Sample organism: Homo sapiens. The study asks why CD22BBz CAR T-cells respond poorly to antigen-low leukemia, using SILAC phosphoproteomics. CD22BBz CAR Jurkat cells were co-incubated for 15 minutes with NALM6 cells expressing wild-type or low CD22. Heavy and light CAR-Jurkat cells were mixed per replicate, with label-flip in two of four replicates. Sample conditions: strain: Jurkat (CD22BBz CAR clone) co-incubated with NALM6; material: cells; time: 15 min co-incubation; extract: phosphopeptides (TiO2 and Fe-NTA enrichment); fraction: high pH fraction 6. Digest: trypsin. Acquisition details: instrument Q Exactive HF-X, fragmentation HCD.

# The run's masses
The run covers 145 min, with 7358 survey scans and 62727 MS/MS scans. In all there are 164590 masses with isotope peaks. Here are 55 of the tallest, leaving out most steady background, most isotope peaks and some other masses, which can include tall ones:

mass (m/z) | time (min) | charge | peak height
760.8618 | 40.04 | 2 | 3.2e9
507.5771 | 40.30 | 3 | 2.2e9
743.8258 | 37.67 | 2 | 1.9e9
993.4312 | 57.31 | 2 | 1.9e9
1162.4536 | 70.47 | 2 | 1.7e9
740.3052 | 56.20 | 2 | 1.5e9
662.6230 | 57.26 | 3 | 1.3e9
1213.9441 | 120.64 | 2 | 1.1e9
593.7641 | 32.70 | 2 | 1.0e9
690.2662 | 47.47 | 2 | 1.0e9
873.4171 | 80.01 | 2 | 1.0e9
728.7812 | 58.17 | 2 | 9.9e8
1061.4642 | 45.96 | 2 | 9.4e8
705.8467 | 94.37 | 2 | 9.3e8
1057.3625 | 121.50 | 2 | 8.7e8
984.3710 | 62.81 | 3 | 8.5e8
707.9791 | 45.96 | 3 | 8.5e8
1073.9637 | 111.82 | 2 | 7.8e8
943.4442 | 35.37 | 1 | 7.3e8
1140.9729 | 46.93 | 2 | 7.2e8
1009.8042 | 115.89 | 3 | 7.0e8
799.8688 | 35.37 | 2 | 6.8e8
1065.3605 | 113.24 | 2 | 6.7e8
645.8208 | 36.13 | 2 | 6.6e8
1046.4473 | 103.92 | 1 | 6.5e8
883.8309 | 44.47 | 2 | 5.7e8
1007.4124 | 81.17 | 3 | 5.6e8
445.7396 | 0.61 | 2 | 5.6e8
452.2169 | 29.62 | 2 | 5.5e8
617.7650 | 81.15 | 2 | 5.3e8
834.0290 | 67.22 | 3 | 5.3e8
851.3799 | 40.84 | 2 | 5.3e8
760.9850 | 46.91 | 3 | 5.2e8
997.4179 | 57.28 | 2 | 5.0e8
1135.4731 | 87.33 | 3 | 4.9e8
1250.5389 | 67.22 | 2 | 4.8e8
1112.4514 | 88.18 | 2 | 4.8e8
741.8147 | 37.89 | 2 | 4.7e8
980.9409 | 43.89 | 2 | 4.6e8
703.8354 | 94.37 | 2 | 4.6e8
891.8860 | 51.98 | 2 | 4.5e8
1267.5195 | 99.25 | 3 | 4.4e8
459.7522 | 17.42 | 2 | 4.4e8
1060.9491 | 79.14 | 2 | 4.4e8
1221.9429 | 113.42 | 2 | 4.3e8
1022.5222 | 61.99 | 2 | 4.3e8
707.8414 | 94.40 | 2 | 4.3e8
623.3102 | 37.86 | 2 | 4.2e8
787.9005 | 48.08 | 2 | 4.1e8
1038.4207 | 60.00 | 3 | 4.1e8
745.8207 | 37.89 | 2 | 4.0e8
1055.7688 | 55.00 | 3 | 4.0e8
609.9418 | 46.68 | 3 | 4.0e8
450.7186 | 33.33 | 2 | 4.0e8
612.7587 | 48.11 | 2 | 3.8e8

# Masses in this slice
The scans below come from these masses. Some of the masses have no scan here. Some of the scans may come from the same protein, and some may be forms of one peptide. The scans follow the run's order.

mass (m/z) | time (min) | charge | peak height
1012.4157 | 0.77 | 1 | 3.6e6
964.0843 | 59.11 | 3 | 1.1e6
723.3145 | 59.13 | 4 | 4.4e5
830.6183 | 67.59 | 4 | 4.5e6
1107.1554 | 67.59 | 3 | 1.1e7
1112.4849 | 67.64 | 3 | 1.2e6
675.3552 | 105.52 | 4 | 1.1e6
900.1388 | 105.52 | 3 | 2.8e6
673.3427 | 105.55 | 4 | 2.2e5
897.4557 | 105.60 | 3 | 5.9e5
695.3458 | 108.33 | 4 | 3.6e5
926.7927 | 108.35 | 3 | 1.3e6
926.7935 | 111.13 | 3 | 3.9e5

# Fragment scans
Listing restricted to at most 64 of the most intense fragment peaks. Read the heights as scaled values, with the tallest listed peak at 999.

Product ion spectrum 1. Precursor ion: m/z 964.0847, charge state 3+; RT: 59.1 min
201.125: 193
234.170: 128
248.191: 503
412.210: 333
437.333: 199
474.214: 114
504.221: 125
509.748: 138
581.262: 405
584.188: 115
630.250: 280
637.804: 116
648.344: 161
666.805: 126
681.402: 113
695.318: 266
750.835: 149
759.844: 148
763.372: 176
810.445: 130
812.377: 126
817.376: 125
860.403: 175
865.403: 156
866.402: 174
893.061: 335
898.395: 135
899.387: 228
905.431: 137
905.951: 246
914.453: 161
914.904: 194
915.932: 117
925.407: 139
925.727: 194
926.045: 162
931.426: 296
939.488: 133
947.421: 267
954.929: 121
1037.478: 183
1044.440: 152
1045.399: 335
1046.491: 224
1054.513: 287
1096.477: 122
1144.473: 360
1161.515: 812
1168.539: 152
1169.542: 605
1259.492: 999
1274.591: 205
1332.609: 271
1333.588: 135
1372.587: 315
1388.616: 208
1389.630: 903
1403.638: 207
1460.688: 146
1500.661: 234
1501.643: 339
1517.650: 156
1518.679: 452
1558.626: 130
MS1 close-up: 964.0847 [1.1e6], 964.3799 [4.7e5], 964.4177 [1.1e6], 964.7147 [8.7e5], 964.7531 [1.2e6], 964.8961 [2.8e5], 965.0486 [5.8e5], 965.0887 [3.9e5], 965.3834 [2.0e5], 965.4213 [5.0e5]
Match: GR(+6.02)LGEEDS(+79.97)DVDIEGYDDEEEDGK(+4.03)PK(+4.03) [confident, 99%]
From: Isoform 16 of Transcription initiation factor TFIID subunit 1 (TAF1, P21675-16)
Peak annotations: 248.19 -> y2; 437.33 -> y4; 681.40 -> y6; 810.45 -> y7; 939.49 -> y8; 1054.51 -> y9; 1169.54 -> y10; 1332.61 -> y11; 666.81 -> y11++; 1389.63 -> y12; 695.32 -> y12++; 1518.68 -> y13; 759.84 -> y13++; 648.34 -> b6; 763.37 -> b7; 1045.40 -> b9; 1144.47 -> b10; 1259.49 -> b11; 630.25 -> b11++; 1372.59 -> b12; 1558.63 -> b14; 1037.48 -> y9-NH3; 1500.66 -> y13-H2O; 750.84 -> y13-H2O++; 914.90 -> y16-NH3++; 947.42 -> b9-H3PO4; 474.21 -> b9-H3PO4++; 1046.49 -> b10-H3PO4; 1161.52 -> b11-H3PO4; 581.26 -> b11-H3PO4++; 1274.59 -> b12-H3PO4; 637.80 -> b12-H3PO4++; 1403.64 -> b13-H3PO4; 812.38 -> b15-H3PO4++; 931.43 -> precursor-H3PO4+++

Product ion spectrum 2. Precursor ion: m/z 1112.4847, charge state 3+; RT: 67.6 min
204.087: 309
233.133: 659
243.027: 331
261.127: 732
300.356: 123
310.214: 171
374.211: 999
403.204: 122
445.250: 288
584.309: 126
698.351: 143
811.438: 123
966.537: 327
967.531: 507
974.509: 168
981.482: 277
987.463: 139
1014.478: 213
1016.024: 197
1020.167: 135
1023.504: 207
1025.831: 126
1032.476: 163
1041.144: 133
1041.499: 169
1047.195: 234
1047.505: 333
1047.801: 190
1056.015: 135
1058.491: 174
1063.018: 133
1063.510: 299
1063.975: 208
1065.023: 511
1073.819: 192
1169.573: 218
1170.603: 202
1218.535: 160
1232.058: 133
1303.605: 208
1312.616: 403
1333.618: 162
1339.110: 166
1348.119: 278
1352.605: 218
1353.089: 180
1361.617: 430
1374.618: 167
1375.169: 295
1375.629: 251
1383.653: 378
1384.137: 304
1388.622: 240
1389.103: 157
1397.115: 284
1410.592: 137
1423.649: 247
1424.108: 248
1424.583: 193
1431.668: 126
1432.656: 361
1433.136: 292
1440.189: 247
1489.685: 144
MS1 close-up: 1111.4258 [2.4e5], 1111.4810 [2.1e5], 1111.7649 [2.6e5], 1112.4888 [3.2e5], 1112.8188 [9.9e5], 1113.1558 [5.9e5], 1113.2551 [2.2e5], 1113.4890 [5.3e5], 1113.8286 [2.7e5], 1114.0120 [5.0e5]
Match: M(+15.99)LLAAGSAASGNNHR(+6.02)DDDTAS(+79.97)VTS(+79.97)LNSSATGR(+6.02) [unlikely, 30%]; else M(+15.99)LLAAGSAASGNNHR(+6.02)DDDTASVT(+79.97)S(+79.97)LNSSATGR(+6.02) [unlikely, 20%]; else M(+15.99)LLAAGSAASGNNHR(+6.02)DDDT(+79.97)ASVTS(+79.97)LNSSATGR(+6.02) [unlikely, 10%]; else M(+15.99)LLAAGSAASGNNHR(+6.02)DDDTAS(+79.97)VT(+79.97)SLNSSATGR(+6.02) [unlikely, 10%]
From: Isoform 16 of Transcription initiation factor TFIID subunit 1 (TAF1, P21675-16) (or a close relative), if the peptide is right
Peak annotations (best match): 584.31 -> y6; 698.35 -> y7; 811.44 -> y8; 1410.59 -> y27++; 261.13 -> b2; 374.21 -> b3; 445.25 -> b4; 1218.54 -> y23-H3PO4++; 1397.12 -> y28-H3PO4++; 310.21 -> b3-CH4SO; 233.13 -> a2

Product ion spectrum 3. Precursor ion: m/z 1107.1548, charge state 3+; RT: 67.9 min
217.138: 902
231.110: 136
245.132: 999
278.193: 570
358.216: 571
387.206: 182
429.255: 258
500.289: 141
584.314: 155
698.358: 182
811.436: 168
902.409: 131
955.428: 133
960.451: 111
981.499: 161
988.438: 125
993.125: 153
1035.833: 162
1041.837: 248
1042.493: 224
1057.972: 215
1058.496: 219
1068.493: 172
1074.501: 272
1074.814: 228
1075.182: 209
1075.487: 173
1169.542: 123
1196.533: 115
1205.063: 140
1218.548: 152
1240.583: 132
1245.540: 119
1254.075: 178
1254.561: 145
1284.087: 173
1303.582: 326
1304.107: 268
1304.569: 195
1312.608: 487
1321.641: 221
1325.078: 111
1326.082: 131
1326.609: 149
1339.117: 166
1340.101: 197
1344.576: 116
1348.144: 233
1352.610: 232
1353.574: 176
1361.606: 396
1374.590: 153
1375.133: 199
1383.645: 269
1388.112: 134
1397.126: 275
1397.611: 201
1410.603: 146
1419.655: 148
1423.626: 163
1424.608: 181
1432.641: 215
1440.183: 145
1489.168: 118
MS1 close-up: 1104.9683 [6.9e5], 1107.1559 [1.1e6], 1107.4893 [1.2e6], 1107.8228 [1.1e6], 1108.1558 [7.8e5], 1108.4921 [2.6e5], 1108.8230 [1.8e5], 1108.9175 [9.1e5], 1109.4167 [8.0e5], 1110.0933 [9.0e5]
Match: MLLAAGSAASGNNHR(+6.02)DDDTAS(+79.97)VTS(+79.97)LNSSATGR(+6.02) [possible, 45%]; else MLLAAGSAASGNNHR(+6.02)DDDTAS(+79.97)VT(+79.97)SLNSSATGR(+6.02) [unlikely, 15%]; else MLLAAGSAASGNNHR(+6.02)DDDT(+79.97)ASVTS(+79.97)LNSSATGR(+6.02) [unlikely, 10%]; else MLLAAGSAASGNNHR(+6.02)DDDT(+79.97)ASVT(+79.97)SLNSSATGR(+6.02) [unlikely, 5%]
From: Isoform 16 of Transcription initiation factor TFIID subunit 1 (TAF1, P21675-16) (or a close relative), if the peptide is right
Peak annotations (best match): 584.31 -> y6; 698.36 -> y7; 811.44 -> y8; 1410.60 -> y27++; 245.13 -> b2; 358.22 -> b3; 429.26 -> b4; 500.29 -> b5; 981.50 -> y10-H3PO4; 1419.66 -> y14-H3PO4; 1218.55 -> y23-H3PO4++; 1254.08 -> y24-H3PO4++; 1361.61 -> y27-H3PO4++; 1397.13 -> y28-H3PO4++; 1432.64 -> y29-H3PO4++; 1489.17 -> y30-H3PO4++; 217.14 -> a2; 1074.50 -> precursor-H3PO4+++

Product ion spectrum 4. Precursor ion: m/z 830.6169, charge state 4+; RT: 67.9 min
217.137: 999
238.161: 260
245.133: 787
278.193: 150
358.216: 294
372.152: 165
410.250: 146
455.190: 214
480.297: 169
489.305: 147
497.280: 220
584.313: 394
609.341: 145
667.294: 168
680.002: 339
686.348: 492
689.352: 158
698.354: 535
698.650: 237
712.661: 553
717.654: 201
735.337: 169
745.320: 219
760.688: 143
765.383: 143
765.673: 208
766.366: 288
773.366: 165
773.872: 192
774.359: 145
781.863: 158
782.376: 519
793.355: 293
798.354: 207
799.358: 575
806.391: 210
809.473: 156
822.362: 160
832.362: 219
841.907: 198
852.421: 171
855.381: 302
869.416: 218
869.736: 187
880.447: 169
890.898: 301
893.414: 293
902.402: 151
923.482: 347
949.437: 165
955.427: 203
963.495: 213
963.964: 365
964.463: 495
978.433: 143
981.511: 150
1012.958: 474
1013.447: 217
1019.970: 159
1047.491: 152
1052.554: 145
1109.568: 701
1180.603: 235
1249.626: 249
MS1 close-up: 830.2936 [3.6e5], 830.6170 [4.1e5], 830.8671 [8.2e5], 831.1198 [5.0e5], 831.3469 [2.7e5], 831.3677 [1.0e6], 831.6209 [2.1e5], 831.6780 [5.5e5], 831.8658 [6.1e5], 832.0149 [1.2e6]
Match: MLLAAGSAASGNNHR(+6.02)DDDTAS(+79.97)VTS(+79.97)LNSSATGR(+6.02) [possible, 40%]; else MLLAAGS(+79.97)AASGNNHR(+6.02)DDDTASVTS(+79.97)LNSSATGR(+6.02) [unlikely, 20%]; else MLLAAGSAAS(+79.97)GNNHR(+6.02)DDDTASVTS(+79.97)LNSSATGR(+6.02) [unlikely, 15%]; else MLLAAGSAASGNNHR(+6.02)DDDT(+79.97)ASVTS(+79.97)LNSSATGR(+6.02) [unlikely, 10%]
From: Isoform 16 of Transcription initiation factor TFIID subunit 1 (TAF1, P21675-16) (or a close relative)
Peak annotations (best match): 238.16 -> y2; 410.25 -> y4; 497.28 -> y5; 584.31 -> y6; 698.35 -> y7; 978.43 -> y9; 245.13 -> b2; 358.22 -> b3; 880.45 -> y9-H3PO4; 981.51 -> y10-H3PO4; 893.41 -> b18-NH3++; 217.14 -> a2

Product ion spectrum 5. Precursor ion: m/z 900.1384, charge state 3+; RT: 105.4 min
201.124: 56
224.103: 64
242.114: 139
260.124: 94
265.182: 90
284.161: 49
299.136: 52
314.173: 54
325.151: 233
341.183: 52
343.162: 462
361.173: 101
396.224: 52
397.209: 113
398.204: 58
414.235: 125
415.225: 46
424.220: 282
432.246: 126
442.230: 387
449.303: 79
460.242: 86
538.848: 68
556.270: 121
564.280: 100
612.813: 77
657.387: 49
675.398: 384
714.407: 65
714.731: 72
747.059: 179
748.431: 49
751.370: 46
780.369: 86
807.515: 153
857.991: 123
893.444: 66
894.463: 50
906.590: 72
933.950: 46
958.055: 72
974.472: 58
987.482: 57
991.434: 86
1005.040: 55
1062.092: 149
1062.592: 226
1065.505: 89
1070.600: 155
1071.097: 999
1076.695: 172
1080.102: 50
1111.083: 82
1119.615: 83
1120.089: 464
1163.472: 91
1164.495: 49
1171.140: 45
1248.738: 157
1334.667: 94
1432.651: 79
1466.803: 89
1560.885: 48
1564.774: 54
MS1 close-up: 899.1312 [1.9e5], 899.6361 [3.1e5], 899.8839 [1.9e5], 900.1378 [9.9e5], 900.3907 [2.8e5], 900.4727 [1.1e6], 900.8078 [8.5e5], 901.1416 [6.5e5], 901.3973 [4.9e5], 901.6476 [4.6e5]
Match: TGTTVPESIHS(+79.97)FIGDGLVK(+4.03)PEALNK(+4.03) [confident, 98%]
From: Serine/threonine-protein kinase mTOR (MTOR, P42345)
Peak annotations: 265.18 -> y2; 449.30 -> y4; 675.40 -> y6; 807.52 -> y7; 906.59 -> y8; 1076.70 -> y10; 538.85 -> y10++; 1248.74 -> y12; 1120.09 -> y20++; 260.12 -> b3; 361.17 -> b4; 460.24 -> b5; 657.39 -> y6-H2O; 857.99 -> y16-H3PO4++; 958.06 -> y18-H3PO4++; 1071.10 -> y20-H3PO4++; 1111.08 -> y20-H2O++; 242.11 -> b3-H2O; 343.16 -> b4-H2O; 442.23 -> b5-H2O; 1432.65 -> b13-H2O; 432.25 -> a5; 894.46 -> precursor-NH3+++; 201.12 -> internal TV; 314.17 -> internal EAL; 564.28 -> internal PESIH

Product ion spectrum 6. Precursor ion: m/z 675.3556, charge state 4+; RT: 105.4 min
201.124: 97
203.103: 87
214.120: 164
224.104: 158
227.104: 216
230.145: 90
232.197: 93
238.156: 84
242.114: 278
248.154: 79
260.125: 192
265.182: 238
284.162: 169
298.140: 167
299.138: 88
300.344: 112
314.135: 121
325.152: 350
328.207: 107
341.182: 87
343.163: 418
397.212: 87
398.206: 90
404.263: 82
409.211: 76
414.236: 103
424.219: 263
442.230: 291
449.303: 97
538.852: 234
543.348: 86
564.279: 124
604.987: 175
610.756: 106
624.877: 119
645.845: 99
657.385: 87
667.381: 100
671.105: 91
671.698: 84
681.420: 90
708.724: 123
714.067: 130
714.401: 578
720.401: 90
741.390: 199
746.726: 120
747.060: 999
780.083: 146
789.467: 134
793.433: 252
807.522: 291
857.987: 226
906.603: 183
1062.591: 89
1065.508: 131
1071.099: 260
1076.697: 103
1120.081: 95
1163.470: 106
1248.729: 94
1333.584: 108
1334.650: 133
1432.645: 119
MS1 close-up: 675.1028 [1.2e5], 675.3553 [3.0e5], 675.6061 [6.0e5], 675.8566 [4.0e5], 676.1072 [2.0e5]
Same neutral mass as scan 5, in a different charge state and at about the same time. Recurring here: that scan's b3, y2, y4, y7, y10, y10++, y12 and y20++.
Match: TGTTVPESIHS(+79.97)FIGDGLVK(+4.03)PEALNK(+4.03) [probable, 95%]
From: Serine/threonine-protein kinase mTOR (MTOR, P42345)
Peak annotations: 265.18 -> y2; 449.30 -> y4; 807.52 -> y7; 404.26 -> y7++; 1076.70 -> y10; 538.85 -> y10++; 1248.73 -> y12; 624.88 -> y12++; 681.42 -> y13++; 604.99 -> y16+++; 671.70 -> y18+++; 1120.08 -> y20++; 747.06 -> y20+++; 780.08 -> y21+++; 260.13 -> b3; 248.15 -> y2-NH3; 657.39 -> y6-H2O; 789.47 -> y15-H3PO4++; 857.99 -> y16-H3PO4++; 1071.10 -> y20-H3PO4++; 242.11 -> b3-H2O; 343.16 -> b4-H2O; 442.23 -> b5-H2O; 1432.65 -> b13-H2O; 671.11 -> precursor-NH3++++; 201.12 -> internal TV; 203.10 -> internal TT; 227.10 -> internal PE; 232.20 -> internal VK(+4.03); 298.14 -> internal PEA; 314.14 -> internal PES; 564.28 -> internal PESIH

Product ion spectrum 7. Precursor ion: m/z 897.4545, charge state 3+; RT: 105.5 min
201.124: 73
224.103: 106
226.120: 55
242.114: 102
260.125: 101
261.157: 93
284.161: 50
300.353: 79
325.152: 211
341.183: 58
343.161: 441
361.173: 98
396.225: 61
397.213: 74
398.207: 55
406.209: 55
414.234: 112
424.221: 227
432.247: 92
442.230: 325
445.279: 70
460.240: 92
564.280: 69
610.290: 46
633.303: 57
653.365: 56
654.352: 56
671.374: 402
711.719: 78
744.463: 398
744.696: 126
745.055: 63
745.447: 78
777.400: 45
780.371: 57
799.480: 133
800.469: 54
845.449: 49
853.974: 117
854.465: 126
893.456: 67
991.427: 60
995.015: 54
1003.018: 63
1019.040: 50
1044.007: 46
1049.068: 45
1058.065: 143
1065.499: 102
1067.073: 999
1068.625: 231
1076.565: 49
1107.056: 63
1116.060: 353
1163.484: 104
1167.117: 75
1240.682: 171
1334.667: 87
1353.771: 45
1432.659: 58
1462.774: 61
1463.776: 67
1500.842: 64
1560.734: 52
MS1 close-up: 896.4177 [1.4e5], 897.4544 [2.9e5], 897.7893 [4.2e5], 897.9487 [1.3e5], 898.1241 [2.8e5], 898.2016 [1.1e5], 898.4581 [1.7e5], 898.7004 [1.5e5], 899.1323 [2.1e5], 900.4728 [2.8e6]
Relative to scan 6, this peptide measures about 8.05 Da lighter. Recurring here: that scan's b3. Moved by the same mass, divided by the ion's charge: scan 6's y7 to 799.48, y12 to 1240.68, y20++ to 1116.06.
Match: TGTTVPESIHS(+79.97)FIGDGLVKPEALNK [probable, 85%]; else TGTTVPES(+79.97)IHSFIGDGLVKPEALNK [unlikely, 15%]
From: Serine/threonine-protein kinase mTOR (MTOR, P42345)
Peak annotations (best match): 261.16 -> y2; 445.28 -> y4; 671.37 -> y6; 799.48 -> y7; 1240.68 -> y12; 1353.77 -> y13; 1500.84 -> y14; 1003.02 -> y18++; 1116.06 -> y20++; 260.13 -> b3; 361.17 -> b4; 460.24 -> b5; 653.37 -> y6-H2O; 654.35 -> y6-NH3; 853.97 -> y16-H3PO4++; 1067.07 -> y20-H3PO4++; 1107.06 -> y20-H2O++; 1167.12 -> y22-H3PO4++; 242.11 -> b3-H2O; 343.16 -> b4-H2O; 442.23 -> b5-H2O; 1432.66 -> b13-H2O; 432.25 -> a5; 201.12 -> internal TV; 564.28 -> internal PESIH

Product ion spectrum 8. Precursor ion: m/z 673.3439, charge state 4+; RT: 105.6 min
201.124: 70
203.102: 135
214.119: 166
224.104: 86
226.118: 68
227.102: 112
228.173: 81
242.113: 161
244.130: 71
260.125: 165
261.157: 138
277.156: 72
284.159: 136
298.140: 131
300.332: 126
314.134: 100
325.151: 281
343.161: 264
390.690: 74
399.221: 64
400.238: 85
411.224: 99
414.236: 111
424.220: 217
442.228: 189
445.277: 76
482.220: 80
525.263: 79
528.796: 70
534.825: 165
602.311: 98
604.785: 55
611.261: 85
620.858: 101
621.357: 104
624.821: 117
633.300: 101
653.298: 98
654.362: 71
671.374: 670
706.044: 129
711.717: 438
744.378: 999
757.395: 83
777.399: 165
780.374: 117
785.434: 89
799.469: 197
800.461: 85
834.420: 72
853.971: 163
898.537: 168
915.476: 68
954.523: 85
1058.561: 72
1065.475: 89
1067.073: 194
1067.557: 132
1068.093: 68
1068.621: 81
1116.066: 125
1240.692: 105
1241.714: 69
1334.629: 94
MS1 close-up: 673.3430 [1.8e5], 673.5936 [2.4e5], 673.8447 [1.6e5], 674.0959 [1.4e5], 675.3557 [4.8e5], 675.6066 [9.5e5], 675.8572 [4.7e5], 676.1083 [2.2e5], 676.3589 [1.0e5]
The same neutral mass as scan 7, at another charge and at about the same time. Shared peaks include that scan's b3, y2, y4, y6, y7, y12 and y20++.
Match: TGTTVPESIHS(+79.97)FIGDGLVKPEALNK [confident, 98%]
From: Serine/threonine-protein kinase mTOR (MTOR, P42345)
Peak annotations: 261.16 -> y2; 445.28 -> y4; 671.37 -> y6; 799.47 -> y7; 400.24 -> y7++; 898.54 -> y8; 534.83 -> y10++; 1240.69 -> y12; 414.24 -> y12+++; 834.42 -> y15++; 602.31 -> y16+++; 1116.07 -> y20++; 744.38 -> y20+++; 777.40 -> y21+++; 260.13 -> b3; 244.13 -> y2-NH3; 785.43 -> y15-H3PO4++; 853.97 -> y16-H3PO4++; 1067.07 -> y20-H3PO4++; 242.11 -> b3-H2O; 343.16 -> b4-H2O; 442.23 -> b5-H2O; 201.12 -> internal TV; 203.10 -> internal TT; 227.10 -> internal PE; 228.17 -> internal VK; 298.14 -> internal PEA; 314.13 -> internal PES; 411.22 -> internal PEAL

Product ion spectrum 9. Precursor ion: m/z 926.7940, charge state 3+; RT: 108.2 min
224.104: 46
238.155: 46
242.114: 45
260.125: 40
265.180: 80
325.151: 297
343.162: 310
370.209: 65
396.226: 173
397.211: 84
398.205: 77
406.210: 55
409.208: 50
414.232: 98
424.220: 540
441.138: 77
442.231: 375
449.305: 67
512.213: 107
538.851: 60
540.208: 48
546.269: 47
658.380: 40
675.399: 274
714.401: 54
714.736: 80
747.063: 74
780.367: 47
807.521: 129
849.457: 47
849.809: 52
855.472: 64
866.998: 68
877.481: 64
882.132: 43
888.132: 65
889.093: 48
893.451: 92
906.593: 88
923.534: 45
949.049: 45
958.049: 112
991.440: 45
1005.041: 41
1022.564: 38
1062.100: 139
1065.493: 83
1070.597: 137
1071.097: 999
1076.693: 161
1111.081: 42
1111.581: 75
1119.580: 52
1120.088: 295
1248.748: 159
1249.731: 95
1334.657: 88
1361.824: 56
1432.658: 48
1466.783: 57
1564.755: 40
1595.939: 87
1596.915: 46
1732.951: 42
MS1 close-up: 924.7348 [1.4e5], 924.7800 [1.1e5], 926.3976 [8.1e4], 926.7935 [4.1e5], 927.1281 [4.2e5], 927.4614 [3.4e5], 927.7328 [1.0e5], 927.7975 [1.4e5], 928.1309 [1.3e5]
Match: TGTT(+79.97)VPES(+79.97)IHSFIGDGLVK(+4.03)PEALNK(+4.03) [possible, 45%]; else T(+79.97)GTTVPES(+79.97)IHSFIGDGLVK(+4.03)PEALNK(+4.03) [unlikely, 30%]; else TGT(+79.97)TVPES(+79.97)IHSFIGDGLVK(+4.03)PEALNK(+4.03) [unlikely, 25%]
From: Serine/threonine-protein kinase mTOR (MTOR, P42345)
Peak annotations (best match): 265.18 -> y2; 449.31 -> y4; 675.40 -> y6; 807.52 -> y7; 906.59 -> y8; 1076.69 -> y10; 538.85 -> y10++; 1248.75 -> y12; 1361.82 -> y13; 1595.94 -> y15; 867.00 -> y16++; 923.53 -> y17++; 1120.09 -> y20++; 260.13 -> b3; 441.14 -> b4; 540.21 -> b5; 658.38 -> y6-NH3; 958.05 -> y18-H3PO4++; 1022.56 -> y19-H3PO4++; 1071.10 -> y20-H3PO4++; 1111.08 -> y20-H2O++; 1111.58 -> y20-NH3++; 242.11 -> b3-H2O; 343.16 -> b4-H3PO4; 442.23 -> b5-H3PO4; 1432.66 -> b13-H3PO4; 512.21 -> a5

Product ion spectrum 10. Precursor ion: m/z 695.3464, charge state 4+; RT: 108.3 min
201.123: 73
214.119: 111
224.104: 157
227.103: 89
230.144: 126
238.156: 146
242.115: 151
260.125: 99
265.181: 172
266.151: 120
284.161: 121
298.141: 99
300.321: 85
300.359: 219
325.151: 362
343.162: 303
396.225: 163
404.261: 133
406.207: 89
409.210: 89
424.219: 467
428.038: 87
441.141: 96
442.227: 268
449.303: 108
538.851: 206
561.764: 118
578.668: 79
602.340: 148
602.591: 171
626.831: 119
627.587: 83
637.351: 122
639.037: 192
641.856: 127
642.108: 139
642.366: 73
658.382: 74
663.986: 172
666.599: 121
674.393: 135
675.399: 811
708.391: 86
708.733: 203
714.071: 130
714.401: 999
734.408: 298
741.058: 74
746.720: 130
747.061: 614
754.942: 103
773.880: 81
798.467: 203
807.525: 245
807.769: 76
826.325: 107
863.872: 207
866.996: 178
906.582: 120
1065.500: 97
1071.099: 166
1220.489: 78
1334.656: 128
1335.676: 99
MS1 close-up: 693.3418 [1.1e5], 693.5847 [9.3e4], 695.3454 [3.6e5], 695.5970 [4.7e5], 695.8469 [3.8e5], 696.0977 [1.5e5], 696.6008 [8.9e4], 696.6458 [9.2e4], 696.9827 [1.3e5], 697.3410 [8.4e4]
Against scan 5, this peptide measures about 79.96 Da heavier. Shared peaks include scan 5's b3, y2, y4, y6, y7, y8 and y10++. Shifted by that mass: that scan's b4 to 441.14.
Match: TGTT(+79.97)VPES(+79.97)IHSFIGDGLVK(+4.03)PEALNK(+4.03) [likely, 65%]; else T(+79.97)GTTVPES(+79.97)IHSFIGDGLVK(+4.03)PEALNK(+4.03) [unlikely, 15%]; else TGT(+79.97)TVPES(+79.97)IHSFIGDGLVK(+4.03)PEALNK(+4.03) [unlikely, 15%]
From: Serine/threonine-protein kinase mTOR (MTOR, P42345)
Peak annotations (best match): 265.18 -> y2; 449.30 -> y4; 675.40 -> y6; 807.53 -> y7; 404.26 -> y7++; 906.58 -> y8; 538.85 -> y10++; 798.47 -> y15++; 867.00 -> y16++; 747.06 -> y20+++; 260.13 -> b3; 441.14 -> b4; 1071.10 -> y20-H3PO4++; 242.12 -> b3-H2O; 343.16 -> b4-H3PO4; 442.23 -> b5-H3PO4; 298.14 -> internal PEA

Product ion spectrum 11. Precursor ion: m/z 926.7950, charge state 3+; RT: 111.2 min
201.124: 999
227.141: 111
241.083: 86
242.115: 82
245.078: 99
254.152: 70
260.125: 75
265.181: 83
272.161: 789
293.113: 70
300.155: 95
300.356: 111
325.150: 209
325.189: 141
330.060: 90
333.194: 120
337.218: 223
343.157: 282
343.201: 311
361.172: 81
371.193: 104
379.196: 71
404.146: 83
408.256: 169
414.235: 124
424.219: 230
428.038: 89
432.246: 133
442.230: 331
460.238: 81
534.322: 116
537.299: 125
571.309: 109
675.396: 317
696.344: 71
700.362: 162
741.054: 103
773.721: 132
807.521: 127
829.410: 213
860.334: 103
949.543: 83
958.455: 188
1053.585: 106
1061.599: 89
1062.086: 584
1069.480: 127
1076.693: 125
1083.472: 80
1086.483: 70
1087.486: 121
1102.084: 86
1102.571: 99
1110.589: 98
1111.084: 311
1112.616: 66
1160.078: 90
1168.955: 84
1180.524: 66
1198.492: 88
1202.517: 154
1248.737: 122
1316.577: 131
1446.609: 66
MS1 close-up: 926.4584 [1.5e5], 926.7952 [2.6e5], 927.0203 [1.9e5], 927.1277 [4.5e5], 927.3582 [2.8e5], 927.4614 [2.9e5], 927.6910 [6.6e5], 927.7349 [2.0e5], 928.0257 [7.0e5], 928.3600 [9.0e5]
Against scan 5, the neutral mass is about 79.97 Da heavier. Recurring here: that scan's b3, b4, b5, y2, y6, y7, y10 and y12. Shifted by that mass, divided by the ion's charge: that scan's y20++ to 1160.08.
Match: TGTTVPES(+79.97)IHS(+79.97)FIGDGLVK(+4.03)PEALNK(+4.03) [probable, 90%]
From: Serine/threonine-protein kinase mTOR (MTOR, P42345)
Peak annotations: 265.18 -> y2; 675.40 -> y6; 807.52 -> y7; 1076.69 -> y10; 1248.74 -> y12; 1160.08 -> y20++; 260.13 -> b3; 361.17 -> b4; 460.24 -> b5; 1111.08 -> y20-H3PO4++; 242.12 -> b3-H2O; 343.16 -> b4-H2O; 442.23 -> b5-H2O; 432.25 -> a5

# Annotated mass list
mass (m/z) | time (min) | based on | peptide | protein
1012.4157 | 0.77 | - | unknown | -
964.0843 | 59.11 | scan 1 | GR(+6.02)LGEEDS(+79.97)DVDIEGYDDEEEDGK(+4.03)PK(+4.03) | TAF1
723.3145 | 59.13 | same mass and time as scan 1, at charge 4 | GR(+6.02)LGEEDS(+79.97)DVDIEGYDDEEEDGK(+4.03)PK(+4.03) | TAF1
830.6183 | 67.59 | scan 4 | MLLAAGSAASGNNHR(+6.02)DDDTAS(+79.97)VTS(+79.97)LNSSATGR(+6.02) (site uncertain) | TAF1 (or a close relative)
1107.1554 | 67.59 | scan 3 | MLLAAGSAASGNNHR(+6.02)DDDTAS(+79.97)VTS(+79.97)LNSSATGR(+6.02) (only a guess) | TAF1 (or a close relative), if the peptide is right
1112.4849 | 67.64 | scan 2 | M(+15.99)LLAAGSAASGNNHR(+6.02)DDDTAS(+79.97)VTS(+79.97)LNSSATGR(+6.02) (only a guess) | TAF1 (or a close relative), if the peptide is right
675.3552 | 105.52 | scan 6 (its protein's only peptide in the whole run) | TGTTVPESIHS(+79.97)FIGDGLVK(+4.03)PEALNK(+4.03) | MTOR (rests on one peptide)
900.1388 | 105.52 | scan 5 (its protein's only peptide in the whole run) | TGTTVPESIHS(+79.97)FIGDGLVK(+4.03)PEALNK(+4.03) | MTOR (rests on one peptide)
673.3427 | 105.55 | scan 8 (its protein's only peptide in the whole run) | TGTTVPESIHS(+79.97)FIGDGLVKPEALNK | MTOR (rests on one peptide)
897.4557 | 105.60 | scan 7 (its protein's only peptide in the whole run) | TGTTVPESIHS(+79.97)FIGDGLVKPEALNK (site uncertain) | MTOR (rests on one peptide)
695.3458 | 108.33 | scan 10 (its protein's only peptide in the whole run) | TGTT(+79.97)VPES(+79.97)IHSFIGDGLVK(+4.03)PEALNK(+4.03) (site uncertain) | MTOR (rests on one peptide)
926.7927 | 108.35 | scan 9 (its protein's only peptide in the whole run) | TGTT(+79.97)VPES(+79.97)IHSFIGDGLVK(+4.03)PEALNK(+4.03) (site uncertain) | MTOR (rests on one peptide)
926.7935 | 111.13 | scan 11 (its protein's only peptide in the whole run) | TGTTVPES(+79.97)IHS(+79.97)FIGDGLVK(+4.03)PEALNK(+4.03) | MTOR (rests on one peptide)

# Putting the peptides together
- Scans 1 and 4: 2 peptides of Isoform 16 of Transcription initiation factor TFIID subunit 1 (TAF1, P21675-16). These scans cover residues 1153-1184 and 1711-1735 of its 1853 residues. 1 of the peptides could also come from a close relative. Scans 2 and 3 may belong here too.